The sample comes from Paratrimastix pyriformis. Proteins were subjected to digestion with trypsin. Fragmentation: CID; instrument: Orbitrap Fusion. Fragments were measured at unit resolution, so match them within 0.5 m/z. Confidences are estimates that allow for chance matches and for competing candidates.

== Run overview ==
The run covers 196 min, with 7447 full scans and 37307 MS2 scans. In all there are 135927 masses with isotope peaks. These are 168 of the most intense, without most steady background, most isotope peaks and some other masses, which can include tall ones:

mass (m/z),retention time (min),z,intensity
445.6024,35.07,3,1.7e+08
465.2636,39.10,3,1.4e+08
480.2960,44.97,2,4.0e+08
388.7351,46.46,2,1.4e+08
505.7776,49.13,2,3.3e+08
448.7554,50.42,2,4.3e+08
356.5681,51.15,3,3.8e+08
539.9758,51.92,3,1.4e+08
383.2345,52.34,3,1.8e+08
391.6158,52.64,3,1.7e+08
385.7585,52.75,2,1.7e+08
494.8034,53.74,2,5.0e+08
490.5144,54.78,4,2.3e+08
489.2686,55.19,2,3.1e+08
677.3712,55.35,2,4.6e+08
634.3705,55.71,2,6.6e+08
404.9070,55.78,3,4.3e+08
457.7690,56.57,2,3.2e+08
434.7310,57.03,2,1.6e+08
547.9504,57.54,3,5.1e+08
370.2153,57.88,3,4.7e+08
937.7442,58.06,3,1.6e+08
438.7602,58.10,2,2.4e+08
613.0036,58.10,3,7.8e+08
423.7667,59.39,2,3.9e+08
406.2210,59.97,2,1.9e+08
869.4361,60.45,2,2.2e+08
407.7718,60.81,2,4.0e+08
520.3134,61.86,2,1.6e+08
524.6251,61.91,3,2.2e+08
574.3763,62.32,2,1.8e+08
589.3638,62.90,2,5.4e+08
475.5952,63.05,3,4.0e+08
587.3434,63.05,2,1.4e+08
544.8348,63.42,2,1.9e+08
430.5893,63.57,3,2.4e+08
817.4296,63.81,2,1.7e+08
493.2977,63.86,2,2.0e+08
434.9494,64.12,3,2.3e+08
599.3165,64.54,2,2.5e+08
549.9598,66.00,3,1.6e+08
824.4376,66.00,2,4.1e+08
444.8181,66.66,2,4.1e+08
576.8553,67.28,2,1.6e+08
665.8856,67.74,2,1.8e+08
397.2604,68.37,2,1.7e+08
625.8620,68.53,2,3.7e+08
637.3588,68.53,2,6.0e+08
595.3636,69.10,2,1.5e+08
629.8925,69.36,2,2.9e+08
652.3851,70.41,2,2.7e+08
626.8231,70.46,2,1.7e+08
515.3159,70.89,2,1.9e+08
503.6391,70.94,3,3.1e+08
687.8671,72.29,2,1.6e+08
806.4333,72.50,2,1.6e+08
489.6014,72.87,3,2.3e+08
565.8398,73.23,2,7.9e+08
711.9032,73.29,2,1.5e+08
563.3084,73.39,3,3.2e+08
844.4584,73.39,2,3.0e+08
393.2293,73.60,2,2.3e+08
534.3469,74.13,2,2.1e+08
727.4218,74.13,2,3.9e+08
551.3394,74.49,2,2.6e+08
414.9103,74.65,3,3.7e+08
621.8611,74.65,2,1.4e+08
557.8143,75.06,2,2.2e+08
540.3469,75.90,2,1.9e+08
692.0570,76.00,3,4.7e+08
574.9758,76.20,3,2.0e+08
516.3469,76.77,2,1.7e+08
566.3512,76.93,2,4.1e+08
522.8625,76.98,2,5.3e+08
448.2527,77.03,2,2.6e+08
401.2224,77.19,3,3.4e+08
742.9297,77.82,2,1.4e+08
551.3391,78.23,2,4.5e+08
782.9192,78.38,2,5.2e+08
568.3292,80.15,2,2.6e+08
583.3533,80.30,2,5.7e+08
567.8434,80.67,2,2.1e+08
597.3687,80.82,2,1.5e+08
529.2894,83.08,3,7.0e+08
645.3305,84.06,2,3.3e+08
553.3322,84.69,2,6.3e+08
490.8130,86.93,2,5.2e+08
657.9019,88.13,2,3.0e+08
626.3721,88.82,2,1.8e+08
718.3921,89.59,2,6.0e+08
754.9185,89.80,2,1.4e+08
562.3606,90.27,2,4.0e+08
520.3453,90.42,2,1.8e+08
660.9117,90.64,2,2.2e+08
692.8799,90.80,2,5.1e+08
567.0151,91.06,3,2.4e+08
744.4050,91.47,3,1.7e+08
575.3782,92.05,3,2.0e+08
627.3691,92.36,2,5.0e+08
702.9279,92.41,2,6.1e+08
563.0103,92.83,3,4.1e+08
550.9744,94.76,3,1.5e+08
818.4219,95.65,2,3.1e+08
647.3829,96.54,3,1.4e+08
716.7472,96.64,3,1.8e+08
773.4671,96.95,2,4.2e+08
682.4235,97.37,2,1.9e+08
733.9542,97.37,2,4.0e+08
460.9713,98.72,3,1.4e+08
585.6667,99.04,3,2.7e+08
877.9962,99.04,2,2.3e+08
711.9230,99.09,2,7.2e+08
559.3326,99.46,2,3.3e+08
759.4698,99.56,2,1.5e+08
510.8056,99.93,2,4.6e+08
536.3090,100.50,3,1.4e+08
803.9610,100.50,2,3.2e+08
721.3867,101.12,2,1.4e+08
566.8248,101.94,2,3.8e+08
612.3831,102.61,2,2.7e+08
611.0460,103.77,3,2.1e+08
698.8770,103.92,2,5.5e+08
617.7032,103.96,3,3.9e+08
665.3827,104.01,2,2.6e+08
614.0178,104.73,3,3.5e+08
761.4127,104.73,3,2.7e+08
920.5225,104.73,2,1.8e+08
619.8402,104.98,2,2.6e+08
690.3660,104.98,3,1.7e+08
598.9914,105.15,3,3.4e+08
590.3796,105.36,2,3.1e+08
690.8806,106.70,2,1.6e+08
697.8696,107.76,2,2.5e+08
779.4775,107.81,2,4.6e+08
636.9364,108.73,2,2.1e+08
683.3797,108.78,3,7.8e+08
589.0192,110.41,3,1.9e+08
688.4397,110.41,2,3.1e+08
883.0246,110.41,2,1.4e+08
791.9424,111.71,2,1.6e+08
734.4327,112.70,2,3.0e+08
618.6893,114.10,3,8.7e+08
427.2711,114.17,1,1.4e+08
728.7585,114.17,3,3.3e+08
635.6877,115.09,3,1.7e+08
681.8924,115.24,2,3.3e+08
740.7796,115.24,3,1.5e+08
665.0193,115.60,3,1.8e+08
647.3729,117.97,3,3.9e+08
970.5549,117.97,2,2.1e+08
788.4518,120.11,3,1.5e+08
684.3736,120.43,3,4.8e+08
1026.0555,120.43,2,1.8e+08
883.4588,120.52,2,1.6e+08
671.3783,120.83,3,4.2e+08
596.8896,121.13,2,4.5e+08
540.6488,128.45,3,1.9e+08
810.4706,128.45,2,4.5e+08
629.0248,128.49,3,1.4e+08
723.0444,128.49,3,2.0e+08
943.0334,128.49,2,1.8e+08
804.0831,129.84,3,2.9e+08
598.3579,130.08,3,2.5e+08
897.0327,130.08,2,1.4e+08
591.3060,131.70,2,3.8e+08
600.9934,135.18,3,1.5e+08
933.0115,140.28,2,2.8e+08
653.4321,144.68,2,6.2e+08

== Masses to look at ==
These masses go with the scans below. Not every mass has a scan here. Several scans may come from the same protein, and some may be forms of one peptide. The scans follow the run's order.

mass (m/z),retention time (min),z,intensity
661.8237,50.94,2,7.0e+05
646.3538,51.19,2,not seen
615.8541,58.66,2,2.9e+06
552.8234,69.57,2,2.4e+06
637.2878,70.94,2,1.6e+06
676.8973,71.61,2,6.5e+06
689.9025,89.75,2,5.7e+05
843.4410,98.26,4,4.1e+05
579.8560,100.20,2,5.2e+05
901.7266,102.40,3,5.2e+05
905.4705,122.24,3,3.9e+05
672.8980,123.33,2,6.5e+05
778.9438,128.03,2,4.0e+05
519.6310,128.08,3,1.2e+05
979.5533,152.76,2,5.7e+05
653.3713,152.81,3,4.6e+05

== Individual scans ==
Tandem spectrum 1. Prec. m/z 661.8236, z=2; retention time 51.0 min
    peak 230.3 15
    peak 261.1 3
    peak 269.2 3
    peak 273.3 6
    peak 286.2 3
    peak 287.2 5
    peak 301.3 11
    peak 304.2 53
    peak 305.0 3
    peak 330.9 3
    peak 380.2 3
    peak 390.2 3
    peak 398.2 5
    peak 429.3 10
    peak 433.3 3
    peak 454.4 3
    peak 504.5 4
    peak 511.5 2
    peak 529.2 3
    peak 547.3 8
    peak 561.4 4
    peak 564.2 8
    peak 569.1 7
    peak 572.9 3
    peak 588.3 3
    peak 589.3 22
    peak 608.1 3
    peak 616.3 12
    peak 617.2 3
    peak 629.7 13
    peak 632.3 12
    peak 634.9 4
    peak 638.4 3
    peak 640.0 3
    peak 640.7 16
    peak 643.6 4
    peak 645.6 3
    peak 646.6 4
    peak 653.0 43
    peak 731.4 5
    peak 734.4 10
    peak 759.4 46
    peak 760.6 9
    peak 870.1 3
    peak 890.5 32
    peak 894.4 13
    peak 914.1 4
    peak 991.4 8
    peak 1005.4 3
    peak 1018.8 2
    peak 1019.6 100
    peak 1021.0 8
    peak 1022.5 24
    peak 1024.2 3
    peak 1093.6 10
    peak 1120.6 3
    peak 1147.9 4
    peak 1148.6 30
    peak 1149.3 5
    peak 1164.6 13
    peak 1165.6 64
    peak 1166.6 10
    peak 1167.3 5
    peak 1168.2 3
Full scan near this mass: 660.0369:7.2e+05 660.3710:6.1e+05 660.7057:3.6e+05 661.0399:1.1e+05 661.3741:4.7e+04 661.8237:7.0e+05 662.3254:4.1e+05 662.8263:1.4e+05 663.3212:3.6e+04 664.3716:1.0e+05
Fragment ions: y2 = 304.2 | y3 = 433.3 | y4 = 564.2 | y6 = 734.4 | y7 = 894.4 | y8 = 1022.5 | b1 = 301.3 | b2 = 429.3 | b3 = 589.3 | b5 = 759.4 | b6 = 890.5 | b7 = 1019.6 | b8 = 1148.6 | y2-18 = 286.2 | y2-17 = 287.2 | y4-17 = 547.3 | y8-17 = 1005.4 | a1 = 273.3 | a3 = 561.4 | a8 = 1120.6 | precursor-18^2 = 653.0 | b5 isotope = 760.6
Proposed peptide: [TMT6plex]-AQC[Carbamidomethyl]AVMEER 0.99

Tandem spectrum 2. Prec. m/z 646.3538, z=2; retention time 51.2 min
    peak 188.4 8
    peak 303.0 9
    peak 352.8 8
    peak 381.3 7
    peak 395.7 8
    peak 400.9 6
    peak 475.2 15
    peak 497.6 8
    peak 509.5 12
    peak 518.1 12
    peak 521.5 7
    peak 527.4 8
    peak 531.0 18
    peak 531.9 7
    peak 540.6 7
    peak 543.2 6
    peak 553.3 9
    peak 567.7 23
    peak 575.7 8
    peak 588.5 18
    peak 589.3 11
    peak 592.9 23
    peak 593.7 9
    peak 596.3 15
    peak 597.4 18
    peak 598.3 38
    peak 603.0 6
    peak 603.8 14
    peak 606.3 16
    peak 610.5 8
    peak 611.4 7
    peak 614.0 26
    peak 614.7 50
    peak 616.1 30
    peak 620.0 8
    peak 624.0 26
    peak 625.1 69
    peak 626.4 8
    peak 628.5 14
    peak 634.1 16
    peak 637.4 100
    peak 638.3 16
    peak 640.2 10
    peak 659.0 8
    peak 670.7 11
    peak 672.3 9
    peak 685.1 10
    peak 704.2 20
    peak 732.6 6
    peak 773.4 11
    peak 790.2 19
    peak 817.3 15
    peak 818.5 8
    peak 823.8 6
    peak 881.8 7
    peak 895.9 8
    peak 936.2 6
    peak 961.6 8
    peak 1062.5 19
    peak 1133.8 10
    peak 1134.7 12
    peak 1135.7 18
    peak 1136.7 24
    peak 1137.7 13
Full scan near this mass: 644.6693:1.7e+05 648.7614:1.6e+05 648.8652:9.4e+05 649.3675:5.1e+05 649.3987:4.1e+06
Fragment ions: no ion series assigned
Proposed peptide: unassigned

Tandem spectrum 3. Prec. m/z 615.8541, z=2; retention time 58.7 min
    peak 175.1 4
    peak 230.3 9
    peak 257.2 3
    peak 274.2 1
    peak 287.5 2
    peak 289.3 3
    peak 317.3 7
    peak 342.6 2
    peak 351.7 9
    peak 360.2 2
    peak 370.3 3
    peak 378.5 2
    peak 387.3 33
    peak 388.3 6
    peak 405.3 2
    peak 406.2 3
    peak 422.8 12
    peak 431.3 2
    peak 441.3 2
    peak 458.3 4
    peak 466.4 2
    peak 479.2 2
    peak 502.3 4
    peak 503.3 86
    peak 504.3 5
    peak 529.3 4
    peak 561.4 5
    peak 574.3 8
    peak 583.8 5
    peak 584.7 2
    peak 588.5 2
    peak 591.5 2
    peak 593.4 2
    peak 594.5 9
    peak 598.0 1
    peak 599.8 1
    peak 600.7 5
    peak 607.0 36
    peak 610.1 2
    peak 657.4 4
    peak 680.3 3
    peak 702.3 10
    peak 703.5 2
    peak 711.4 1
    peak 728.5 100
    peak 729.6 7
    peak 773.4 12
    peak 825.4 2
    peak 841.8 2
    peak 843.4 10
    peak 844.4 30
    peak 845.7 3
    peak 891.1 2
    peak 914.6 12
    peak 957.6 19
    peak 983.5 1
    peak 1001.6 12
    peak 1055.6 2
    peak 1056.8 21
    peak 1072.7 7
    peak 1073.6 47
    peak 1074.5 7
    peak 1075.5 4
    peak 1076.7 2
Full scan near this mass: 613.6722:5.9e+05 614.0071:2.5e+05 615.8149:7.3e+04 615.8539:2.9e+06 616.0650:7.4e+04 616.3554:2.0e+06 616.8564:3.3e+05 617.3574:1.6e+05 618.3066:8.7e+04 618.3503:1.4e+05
Fragment ions: y1 = 175.1 | y2 = 274.2 | y3 = 387.3 | y4 = 458.3 | y5 = 529.3 | y6 = 657.4 | y7 = 728.5 | y8 = 843.4 | y9 = 914.6 | b1 = 317.3 | b2 = 388.3 | b3 = 503.3 | b4 = 574.3 | b5 = 702.3 | b6 = 773.4 | b7 = 844.4 | b8 = 957.6 | b9 = 1056.8 | y2-17 = 257.2 | y4-17 = 441.3 | a1 = 289.3 | precursor-18^2 = 607.0 | b3 isotope = 504.3 | y7 isotope = 729.6
Proposed peptide: [TMT6plex]-SADAQAALVR 0.99

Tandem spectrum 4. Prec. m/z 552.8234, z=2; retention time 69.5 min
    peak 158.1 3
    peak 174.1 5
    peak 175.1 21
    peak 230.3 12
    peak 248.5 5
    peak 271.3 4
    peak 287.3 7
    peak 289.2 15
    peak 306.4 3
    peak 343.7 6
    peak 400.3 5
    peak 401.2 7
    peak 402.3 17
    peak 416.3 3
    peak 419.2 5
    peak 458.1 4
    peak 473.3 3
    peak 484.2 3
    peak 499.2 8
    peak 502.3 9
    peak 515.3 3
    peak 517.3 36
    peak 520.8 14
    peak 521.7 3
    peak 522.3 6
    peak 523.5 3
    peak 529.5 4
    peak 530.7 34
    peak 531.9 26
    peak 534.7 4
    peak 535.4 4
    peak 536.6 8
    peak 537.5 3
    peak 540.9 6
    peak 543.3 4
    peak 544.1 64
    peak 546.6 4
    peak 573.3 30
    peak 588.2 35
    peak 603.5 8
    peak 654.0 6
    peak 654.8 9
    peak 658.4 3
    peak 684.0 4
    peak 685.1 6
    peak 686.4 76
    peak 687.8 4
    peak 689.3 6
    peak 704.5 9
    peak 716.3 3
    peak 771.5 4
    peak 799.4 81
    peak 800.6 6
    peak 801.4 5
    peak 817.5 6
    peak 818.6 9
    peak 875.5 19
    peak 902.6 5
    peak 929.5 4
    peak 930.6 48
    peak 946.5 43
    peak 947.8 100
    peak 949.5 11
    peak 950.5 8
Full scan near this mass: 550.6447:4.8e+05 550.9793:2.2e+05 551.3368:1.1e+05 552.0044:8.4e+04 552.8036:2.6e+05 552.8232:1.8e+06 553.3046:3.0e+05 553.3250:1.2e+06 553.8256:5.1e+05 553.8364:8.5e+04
Fragment ions: y1 = 175.1 | y3 = 419.2 | y5 = 603.5 | y6 = 704.5 | y7 = 818.6 | b3 = 502.3 | b4 = 573.3 | b5 = 686.4 | b6 = 799.4 | b7 = 930.6 | y1-17 = 158.1 | y2-17 = 289.2 | y3-17 = 402.3 | y4-17 = 515.3 | b3-18 = 484.2 | a5 = 658.4 | a6 = 771.5 | precursor-18^2 = 544.1 | b6 isotope = 800.6
Proposed peptide: [TMT6plex]-GNTALLMR 0.99

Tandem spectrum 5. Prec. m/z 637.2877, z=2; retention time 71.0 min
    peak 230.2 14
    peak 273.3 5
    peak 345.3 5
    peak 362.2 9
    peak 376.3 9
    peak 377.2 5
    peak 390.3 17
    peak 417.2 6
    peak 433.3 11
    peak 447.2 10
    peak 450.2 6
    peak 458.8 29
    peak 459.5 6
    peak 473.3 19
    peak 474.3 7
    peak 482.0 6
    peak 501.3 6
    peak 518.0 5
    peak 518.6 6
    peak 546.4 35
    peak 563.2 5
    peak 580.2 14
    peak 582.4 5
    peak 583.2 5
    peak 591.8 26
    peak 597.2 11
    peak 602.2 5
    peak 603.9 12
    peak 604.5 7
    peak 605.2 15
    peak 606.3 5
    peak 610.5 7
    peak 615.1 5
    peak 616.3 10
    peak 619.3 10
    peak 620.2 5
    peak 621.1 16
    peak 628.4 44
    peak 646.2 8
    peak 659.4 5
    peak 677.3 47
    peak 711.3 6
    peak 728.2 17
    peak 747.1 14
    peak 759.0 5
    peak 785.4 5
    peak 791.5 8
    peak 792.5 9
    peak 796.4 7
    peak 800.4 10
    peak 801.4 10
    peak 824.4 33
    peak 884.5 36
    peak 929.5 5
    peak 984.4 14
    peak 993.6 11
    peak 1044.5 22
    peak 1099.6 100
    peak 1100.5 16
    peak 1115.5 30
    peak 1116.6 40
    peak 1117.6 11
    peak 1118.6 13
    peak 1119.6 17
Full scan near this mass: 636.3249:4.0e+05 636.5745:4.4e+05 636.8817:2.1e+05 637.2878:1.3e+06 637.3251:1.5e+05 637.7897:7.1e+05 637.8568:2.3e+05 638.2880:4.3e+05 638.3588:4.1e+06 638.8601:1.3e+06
Fragment ions: y3 = 450.2 | y4 = 597.2 | y5 = 728.2 | y7 = 884.5 | b1 = 390.3 | b2 = 447.2 | b3 = 546.4 | b4 = 677.3 | b5 = 824.4 | b6 = 984.4 | b7 = 1099.6 | y2-17 = 273.3 | y3-17 = 433.3 | y4-17 = 580.2 | y5-17 = 711.3 | b4-18 = 659.4 | a1 = 362.2 | a5 = 796.4 | precursor-18^2 = 628.4 | b7 isotope = 1100.5
Proposed peptide: [TMT6plex]-C[Carbamidomethyl]GVMFC[Carbamidomethyl]DR 0.99

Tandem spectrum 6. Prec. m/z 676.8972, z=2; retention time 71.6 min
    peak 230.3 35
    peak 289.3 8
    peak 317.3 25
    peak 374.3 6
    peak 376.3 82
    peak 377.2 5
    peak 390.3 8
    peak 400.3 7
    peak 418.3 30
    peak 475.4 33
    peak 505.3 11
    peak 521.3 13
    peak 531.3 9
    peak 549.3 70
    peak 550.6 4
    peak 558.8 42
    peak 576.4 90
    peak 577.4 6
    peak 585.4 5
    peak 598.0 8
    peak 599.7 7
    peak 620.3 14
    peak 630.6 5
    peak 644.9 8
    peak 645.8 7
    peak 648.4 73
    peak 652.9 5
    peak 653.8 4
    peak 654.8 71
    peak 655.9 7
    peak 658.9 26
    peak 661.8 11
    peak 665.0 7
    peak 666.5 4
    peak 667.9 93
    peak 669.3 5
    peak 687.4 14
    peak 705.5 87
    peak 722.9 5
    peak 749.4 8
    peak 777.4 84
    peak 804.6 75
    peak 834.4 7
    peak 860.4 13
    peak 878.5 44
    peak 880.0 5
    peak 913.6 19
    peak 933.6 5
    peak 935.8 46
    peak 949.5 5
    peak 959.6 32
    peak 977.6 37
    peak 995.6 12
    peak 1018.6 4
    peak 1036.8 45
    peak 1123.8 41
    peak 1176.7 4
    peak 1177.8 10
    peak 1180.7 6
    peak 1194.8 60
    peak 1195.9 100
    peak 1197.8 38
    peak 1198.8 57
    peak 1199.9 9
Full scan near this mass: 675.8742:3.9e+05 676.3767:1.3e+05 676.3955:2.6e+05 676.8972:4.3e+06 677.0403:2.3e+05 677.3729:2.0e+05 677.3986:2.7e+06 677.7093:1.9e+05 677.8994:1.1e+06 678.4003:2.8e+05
Fragment ions: y1 = 376.3 | y3 = 576.4 | y4 = 705.5 | y5 = 804.6 | b3 = 549.3 | b4 = 648.4 | b5 = 777.4 | b7 = 977.6 | y4-18 = 687.4 | b3-18 = 531.3 | b7-18 = 959.6 | a3 = 521.3 | a4 = 620.3 | a5 = 749.4 | a7 = 949.5 | precursor-18^2 = 667.9 | y1 isotope = 377.2 | y3 isotope = 577.4
Proposed peptide: [TMT6plex]-MTSVEISK[TMT6plex] 0.40

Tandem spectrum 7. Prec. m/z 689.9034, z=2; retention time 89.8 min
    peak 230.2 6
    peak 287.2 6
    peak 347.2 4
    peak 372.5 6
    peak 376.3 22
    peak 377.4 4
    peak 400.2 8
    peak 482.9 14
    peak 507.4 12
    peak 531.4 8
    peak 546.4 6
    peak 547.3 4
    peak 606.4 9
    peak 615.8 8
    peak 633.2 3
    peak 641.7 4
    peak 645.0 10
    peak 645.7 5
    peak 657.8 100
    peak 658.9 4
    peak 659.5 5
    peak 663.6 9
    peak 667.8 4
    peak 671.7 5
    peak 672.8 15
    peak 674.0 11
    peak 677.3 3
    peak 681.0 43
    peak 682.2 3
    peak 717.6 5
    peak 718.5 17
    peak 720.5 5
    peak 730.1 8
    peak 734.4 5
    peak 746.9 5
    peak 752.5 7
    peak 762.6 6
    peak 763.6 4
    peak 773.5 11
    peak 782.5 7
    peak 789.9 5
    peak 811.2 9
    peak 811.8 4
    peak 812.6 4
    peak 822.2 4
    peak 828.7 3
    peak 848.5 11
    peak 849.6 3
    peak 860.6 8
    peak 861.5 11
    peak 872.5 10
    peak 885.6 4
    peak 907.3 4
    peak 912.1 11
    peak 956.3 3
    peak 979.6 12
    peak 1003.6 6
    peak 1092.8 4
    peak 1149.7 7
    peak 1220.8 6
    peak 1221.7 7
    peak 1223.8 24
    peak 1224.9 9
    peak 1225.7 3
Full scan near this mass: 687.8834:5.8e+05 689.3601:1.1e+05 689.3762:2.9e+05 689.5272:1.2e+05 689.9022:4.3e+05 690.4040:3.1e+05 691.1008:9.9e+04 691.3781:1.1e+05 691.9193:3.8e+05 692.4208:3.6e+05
Fragment ions: y1 = 376.3 | y2 = 507.4 | y3 = 606.4 | y4 = 734.4 | y5 = 848.5 | y6 = 979.6 | b1 = 287.2 | b2 = 400.2 | b3 = 531.4 | b5 = 773.5 | b6 = 872.5 | b7 = 1003.6 | precursor-18^2 = 681.0 | y1 isotope = 377.4 | y5 isotope = 849.6
Proposed peptide: [TMT6plex]-GLMNQVMK[TMT6plex] 0.99

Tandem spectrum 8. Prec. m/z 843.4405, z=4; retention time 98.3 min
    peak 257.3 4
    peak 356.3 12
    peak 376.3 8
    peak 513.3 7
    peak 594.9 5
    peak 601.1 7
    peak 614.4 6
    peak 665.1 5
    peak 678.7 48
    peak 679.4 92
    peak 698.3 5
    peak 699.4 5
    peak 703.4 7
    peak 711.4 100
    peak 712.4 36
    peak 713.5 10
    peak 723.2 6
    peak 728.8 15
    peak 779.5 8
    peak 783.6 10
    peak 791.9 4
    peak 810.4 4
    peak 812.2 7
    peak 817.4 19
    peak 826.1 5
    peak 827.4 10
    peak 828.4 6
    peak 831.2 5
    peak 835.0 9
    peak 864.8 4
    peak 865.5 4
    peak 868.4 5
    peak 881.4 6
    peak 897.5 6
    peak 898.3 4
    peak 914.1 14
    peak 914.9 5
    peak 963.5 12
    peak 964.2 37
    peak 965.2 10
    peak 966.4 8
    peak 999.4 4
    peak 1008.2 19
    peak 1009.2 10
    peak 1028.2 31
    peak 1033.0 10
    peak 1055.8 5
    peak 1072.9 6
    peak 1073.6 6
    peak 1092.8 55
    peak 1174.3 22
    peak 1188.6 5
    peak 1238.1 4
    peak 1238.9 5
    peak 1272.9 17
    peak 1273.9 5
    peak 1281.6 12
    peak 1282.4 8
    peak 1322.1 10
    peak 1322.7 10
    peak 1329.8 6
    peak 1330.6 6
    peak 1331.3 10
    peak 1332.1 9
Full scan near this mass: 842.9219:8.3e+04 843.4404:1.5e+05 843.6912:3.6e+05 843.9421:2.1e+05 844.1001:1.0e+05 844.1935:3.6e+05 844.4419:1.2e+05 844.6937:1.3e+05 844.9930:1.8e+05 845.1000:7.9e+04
Fragment ions: y1 = 376.3 | y2^2 = 257.3 | y3 = 614.4 | y4 = 711.4 | y4^2 = 356.3 | y5 = 810.4 | y6 = 897.5 | y8 = 1188.6 | y8^2 = 594.9 | y15^2 = 1008.2 | b4 = 779.5 | b6 = 999.4 | b7^2 = 678.7 | b11^2 = 914.1 | b12^2 = 963.5 | b18-18^2 or b18-17^2 = 1322.1 | y4 isotope = 712.4
Proposed peptide: [TMT6plex]-C[Carbamidomethyl]YPEGYK[TMT6plex]PPEFVQEYQSVPTHK[TMT6plex] 0.99

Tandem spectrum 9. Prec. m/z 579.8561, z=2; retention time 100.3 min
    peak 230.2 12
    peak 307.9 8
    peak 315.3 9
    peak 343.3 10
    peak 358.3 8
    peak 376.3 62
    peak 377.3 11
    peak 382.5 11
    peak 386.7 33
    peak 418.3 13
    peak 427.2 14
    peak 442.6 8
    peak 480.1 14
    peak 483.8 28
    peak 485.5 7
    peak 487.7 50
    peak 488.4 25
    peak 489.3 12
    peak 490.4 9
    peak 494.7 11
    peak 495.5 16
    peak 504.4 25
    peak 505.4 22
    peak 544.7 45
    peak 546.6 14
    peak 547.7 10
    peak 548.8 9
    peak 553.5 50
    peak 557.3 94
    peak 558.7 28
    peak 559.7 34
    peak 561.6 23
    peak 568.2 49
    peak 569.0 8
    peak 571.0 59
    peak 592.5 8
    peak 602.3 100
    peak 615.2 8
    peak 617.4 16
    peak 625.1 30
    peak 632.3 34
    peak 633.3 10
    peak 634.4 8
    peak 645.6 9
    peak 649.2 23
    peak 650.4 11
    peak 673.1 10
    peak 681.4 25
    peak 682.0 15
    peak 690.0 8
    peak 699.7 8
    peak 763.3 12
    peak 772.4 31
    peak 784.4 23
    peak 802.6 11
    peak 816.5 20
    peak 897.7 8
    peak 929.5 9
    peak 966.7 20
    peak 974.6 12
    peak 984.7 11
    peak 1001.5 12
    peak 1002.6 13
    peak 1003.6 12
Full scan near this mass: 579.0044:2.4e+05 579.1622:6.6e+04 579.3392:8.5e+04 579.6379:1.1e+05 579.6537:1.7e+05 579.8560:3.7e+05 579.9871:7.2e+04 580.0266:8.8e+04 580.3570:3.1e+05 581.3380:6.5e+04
Fragment ions: y5 = 602.3 | y7 = 816.5 | b1 = 343.3 | b3 = 557.3 | b5 = 784.4 | b6 = 897.7 | b7 = 984.7 | y3-17 = 358.3 | a1 = 315.3 | precursor-18^2 = 571.0
Proposed peptide: [TMT6plex]-LVDLNISR 0.90

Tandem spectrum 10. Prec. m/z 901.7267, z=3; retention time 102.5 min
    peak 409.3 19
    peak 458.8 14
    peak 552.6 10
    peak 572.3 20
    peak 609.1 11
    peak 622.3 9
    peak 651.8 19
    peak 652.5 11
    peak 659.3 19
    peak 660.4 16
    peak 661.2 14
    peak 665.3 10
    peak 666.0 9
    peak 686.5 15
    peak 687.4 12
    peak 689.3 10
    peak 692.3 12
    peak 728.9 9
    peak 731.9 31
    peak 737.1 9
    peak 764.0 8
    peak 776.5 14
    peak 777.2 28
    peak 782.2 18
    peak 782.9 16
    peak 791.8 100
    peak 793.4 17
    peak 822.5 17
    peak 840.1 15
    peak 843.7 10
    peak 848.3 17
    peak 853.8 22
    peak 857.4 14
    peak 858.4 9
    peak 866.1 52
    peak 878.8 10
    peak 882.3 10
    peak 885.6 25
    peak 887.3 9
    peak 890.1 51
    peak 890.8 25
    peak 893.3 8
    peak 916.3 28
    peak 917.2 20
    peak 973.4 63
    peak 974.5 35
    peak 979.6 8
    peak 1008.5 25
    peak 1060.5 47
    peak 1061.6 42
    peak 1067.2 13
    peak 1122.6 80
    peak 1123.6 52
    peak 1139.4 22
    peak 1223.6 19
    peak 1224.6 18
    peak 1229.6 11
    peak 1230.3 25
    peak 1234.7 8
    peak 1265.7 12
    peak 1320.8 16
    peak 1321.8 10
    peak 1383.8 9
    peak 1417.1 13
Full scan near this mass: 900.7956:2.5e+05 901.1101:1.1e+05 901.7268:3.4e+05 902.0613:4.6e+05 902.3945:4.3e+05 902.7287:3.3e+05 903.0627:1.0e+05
Fragment ions: y3 = 409.3 | y4 = 572.3 | y5 = 659.3 | y7^2 = 458.8 | y8 = 973.4 | y9 = 1060.5 | y10 = 1223.6 | y11^2 = 692.3 | y13^2 = 791.8 | y14^2 = 848.3 | b4 = 622.3 | b8 = 1008.5 | b9 = 1122.6 | b11 = 1320.8 | b13^2 = 822.5 | b14^2 = 866.1 | b20^2 = 1229.6 | y15-18^2 = 890.1 | b12-18^2 = 731.9 | b15-18^2 = 885.6 | y8 isotope = 974.5 | b9 isotope = 1123.6 | y10 isotope = 1224.6 | b11 isotope = 1321.8
Proposed peptide: [TMT6plex]-GYN[Deamidated]GGLDTNPTC[Carbamidomethyl]YSGPC[Carbamidomethyl]SYYAR 0.90

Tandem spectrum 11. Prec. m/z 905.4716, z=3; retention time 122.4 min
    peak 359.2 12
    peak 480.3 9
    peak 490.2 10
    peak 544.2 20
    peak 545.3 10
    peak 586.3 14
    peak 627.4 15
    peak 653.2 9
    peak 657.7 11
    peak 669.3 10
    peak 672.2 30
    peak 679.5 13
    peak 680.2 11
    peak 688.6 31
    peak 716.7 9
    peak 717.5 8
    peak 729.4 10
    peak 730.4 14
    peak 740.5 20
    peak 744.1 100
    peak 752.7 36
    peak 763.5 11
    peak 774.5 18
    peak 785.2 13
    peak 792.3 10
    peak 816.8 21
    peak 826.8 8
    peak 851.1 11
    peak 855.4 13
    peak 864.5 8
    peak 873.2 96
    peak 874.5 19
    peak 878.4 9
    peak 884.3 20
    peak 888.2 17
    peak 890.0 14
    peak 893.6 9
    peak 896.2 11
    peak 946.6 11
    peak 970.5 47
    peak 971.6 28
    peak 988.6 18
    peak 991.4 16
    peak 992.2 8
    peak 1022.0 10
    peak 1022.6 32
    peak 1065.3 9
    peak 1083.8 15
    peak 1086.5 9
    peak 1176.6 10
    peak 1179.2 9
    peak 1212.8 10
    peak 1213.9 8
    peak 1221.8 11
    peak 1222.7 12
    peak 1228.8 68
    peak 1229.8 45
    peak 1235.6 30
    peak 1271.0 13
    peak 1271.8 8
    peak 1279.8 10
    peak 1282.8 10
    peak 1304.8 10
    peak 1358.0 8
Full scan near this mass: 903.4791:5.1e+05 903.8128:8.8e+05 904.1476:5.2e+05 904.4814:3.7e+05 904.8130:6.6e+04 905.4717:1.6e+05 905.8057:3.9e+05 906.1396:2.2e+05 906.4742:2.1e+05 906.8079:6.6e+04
Fragment ions: y3 = 359.2 | y5 = 544.2 | y6 = 672.2 | y9 = 970.5 | y12 = 1282.8 | b2 = 490.2 | b5 = 763.5 | b6 = 878.4 | b7 = 991.4 | b9 = 1176.6 | b11^2 = 716.7 | b12^2 = 752.7 | b13^2 = 816.8 | b14^2 = 873.2 | b17^2 = 1022.0 | b21^2 = 1235.6 | y5 isotope = 545.3 | y9 isotope = 971.6 | b7 isotope = 992.2
Proposed peptide: [TMT6plex]-MEMAADLGQQQAQIGQLQGQLAR 0.90

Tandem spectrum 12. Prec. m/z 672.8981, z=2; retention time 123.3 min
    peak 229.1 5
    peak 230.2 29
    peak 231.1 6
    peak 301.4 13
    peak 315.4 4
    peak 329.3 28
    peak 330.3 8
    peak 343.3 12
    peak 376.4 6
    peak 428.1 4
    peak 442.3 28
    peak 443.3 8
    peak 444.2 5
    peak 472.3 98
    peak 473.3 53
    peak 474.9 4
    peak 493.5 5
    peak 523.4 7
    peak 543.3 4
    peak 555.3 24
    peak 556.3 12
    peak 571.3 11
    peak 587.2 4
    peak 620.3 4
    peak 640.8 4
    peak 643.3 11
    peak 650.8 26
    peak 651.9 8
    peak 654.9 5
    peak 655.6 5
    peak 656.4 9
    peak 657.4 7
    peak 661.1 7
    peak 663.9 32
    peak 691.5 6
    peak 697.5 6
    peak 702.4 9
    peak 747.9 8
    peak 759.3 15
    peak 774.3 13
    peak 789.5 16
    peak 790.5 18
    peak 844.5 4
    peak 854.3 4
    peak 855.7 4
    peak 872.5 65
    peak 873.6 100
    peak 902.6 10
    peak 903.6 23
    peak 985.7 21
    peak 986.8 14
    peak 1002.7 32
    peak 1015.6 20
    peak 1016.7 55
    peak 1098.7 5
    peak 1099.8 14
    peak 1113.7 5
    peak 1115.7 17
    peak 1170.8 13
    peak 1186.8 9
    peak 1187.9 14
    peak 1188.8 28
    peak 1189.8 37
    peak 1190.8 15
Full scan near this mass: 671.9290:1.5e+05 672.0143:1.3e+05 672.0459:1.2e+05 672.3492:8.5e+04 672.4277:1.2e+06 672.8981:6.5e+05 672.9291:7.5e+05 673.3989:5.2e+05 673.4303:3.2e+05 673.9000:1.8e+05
Fragment ions: y6 = 643.3 | y7 = 774.3 | y8 = 873.6 | y9 = 1002.7 | b1 = 343.3 | b2 = 472.3 | b3 = 571.3 | b4 = 702.4 | b5 = 759.3 | b6 = 872.5 | b7 = 985.7 | b8 = 1113.7 | b9 = 1170.8 | a1 = 315.4 | a3 = 543.3 | a6 = 844.5 | precursor-18^2 = 663.9 | b7 isotope = 986.8
Proposed peptide: [TMT6plex]-LEVMGILQGR 0.99

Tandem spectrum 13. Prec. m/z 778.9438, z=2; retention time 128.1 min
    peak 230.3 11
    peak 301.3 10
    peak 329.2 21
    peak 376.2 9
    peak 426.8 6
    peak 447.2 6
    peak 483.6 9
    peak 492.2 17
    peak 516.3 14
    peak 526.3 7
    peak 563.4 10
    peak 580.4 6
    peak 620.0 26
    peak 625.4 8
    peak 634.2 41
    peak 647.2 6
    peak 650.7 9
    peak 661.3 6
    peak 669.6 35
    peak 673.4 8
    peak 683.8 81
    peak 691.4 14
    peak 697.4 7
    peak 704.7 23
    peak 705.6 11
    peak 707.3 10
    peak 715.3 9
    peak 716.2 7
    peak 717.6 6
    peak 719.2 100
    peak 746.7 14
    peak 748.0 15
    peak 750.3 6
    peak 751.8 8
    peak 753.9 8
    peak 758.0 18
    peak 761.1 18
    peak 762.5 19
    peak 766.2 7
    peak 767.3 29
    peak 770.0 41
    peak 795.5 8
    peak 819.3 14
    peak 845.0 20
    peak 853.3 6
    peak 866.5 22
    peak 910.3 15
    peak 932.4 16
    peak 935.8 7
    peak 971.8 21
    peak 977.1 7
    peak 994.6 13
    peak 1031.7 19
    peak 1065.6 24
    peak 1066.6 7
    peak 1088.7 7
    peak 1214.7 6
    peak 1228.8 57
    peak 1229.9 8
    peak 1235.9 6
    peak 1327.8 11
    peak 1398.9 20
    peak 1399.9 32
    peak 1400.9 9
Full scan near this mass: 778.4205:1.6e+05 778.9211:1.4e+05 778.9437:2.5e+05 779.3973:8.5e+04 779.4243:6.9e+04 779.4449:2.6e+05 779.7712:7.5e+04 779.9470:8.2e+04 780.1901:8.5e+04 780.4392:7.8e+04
Fragment ions: y4 = 526.3 | y5 = 625.4 | y7 = 795.5 | y8 = 866.5 | y9 = 994.6 | y10 = 1065.6 | y11 = 1228.8 | b1 = 329.2 | b2 = 492.2 | b3 = 563.4 | b4 = 691.4 | b5 = 762.5 | b6 = 819.3 | b7 = 932.4 | b8 = 1031.7 | b9 = 1088.7 | b10 = 1235.9 | b4-18 = 673.4 | a1 = 301.3 | precursor-18^2 = 770.0 | y10 isotope = 1066.6 | y11 isotope = 1229.9
Proposed peptide: [TMT6plex]-VYAQAGLVGFFR 0.99

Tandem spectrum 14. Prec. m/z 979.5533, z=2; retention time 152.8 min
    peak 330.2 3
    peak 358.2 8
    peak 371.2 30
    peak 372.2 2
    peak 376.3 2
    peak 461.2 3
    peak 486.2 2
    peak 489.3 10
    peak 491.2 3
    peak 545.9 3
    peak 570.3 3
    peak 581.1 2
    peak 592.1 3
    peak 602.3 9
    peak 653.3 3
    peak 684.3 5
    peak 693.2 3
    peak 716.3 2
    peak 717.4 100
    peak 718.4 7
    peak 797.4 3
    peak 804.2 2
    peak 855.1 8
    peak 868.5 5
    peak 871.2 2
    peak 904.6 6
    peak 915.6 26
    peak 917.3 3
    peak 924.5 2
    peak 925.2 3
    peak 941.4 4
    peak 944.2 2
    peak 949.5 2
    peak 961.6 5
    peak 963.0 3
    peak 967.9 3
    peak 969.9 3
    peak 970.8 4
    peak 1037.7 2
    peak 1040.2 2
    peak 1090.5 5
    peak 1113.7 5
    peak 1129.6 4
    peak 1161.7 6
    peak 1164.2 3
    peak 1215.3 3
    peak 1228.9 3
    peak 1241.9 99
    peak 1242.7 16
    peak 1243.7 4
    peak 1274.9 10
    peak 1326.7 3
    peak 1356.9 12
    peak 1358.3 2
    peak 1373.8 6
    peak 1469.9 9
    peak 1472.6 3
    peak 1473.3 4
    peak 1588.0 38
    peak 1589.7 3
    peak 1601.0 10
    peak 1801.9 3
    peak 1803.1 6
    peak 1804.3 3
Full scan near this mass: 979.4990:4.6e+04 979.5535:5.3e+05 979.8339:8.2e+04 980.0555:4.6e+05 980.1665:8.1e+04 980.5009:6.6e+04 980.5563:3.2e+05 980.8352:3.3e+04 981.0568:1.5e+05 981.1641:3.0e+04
Fragment ions: y3 = 371.2 | y4 = 486.2 | y6 = 684.3 | y8 = 868.5 | y11 = 1241.9 | y12 = 1356.9 | y13 = 1469.9 | y14 = 1601.0 | b1 = 358.2 | b2 = 489.3 | b3 = 602.3 | b4 = 717.4 | b7 = 1090.5 | b8 = 1161.7 | b9 = 1274.9 | b10 = 1373.8 | b12 = 1588.0 | a1 = 330.2 | a2 = 461.2 | a6 = 949.5 | precursor-18^2 = 970.8 | y3 isotope = 372.2 | b4 isotope = 718.4 | y11 isotope = 1242.7
Proposed peptide: [TMT6plex]-QMLDPYLAIVVDPVR 0.99

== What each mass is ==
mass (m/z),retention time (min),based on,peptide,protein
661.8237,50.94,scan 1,[TMT6plex]-AQC[Carbamidomethyl]AVMEER,Uncharacterized protein (A0ABQ8UZ97)
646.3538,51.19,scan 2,unknown,-
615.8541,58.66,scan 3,[TMT6plex]-SADAQAALVR,Uncharacterized protein (A0ABQ8UZ97)
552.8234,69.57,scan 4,[TMT6plex]-GNTALLMR,Membrane carrier 1 (B0F463)
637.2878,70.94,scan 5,[TMT6plex]-C[Carbamidomethyl]GVMFC[Carbamidomethyl]DR,Phospholipase D3 (A0ABQ8U7I6)
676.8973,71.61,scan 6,[TMT6plex]-MTSVEISK[TMT6plex] (only a guess),"Dynein heavy chain 6 (A0ABQ8UQE6), if the peptide is right"
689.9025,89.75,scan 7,[TMT6plex]-GLMNQVMK[TMT6plex],COP9 signalosome complex subunit 5 (A0ABQ8U5U2)
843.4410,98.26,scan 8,[TMT6plex]-C[Carbamidomethyl]YPEGYK[TMT6plex]PPEFVQEYQSVPTHK[TMT6plex],COP9 signalosome complex subunit 5 (A0ABQ8U5U2)
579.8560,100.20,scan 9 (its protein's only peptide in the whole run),[TMT6plex]-LVDLNISR,F-box domain-containing protein (A0ABQ8ULW7) (rests on one peptide)
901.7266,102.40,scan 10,[TMT6plex]-GYN[Deamidated]GGLDTNPTC[Carbamidomethyl]YSGPC[Carbamidomethyl]SYYAR,Phospholipase D3 (A0ABQ8U7I6)
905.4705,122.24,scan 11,[TMT6plex]-MEMAADLGQQQAQIGQLQGQLAR,Uncharacterized protein (A0ABQ8UZ97)
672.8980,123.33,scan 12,[TMT6plex]-LEVMGILQGR,COP9 signalosome complex subunit 5 (A0ABQ8U5U2)
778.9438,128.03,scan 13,[TMT6plex]-VYAQAGLVGFFR,Membrane carrier 1 (B0F463)
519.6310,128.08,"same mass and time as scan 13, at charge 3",[TMT6plex]-VYAQAGLVGFFR,Membrane carrier 1 (B0F463)
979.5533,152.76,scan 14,[TMT6plex]-QMLDPYLAIVVDPVR,COP9 signalosome complex subunit 5 (A0ABQ8U5U2)
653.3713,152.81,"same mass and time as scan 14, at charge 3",[TMT6plex]-QMLDPYLAIVVDPVR,COP9 signalosome complex subunit 5 (A0ABQ8U5U2)

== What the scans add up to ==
- Scans 1, 3 and 11: 3 peptides of Uncharacterized protein (PAPYR_341, A0ABQ8UZ97). These scans cover residues 147-155, 354-376 and 758-767 of its 1554 residues.
- Scans 4 and 13: 2 peptides of Membrane carrier 1 (PAPYR_10343, B0F463). These scans cover residues 62-69 and 223-234 of its 282 residues.
- Scans 5 and 10: 2 peptides of Phospholipase D3 (PAPYR_9771, A0ABQ8U7I6). These scans cover residues 559-566 and 602-623 of its 778 residues.
- Scans 7, 8, 12 and 14: 4 peptides of COP9 signalosome complex subunit 5 (PAPYR_10535, A0ABQ8U5U2). These scans cover residues 60-69, 144-158, 172-193 and 291-298 of its 306 residues.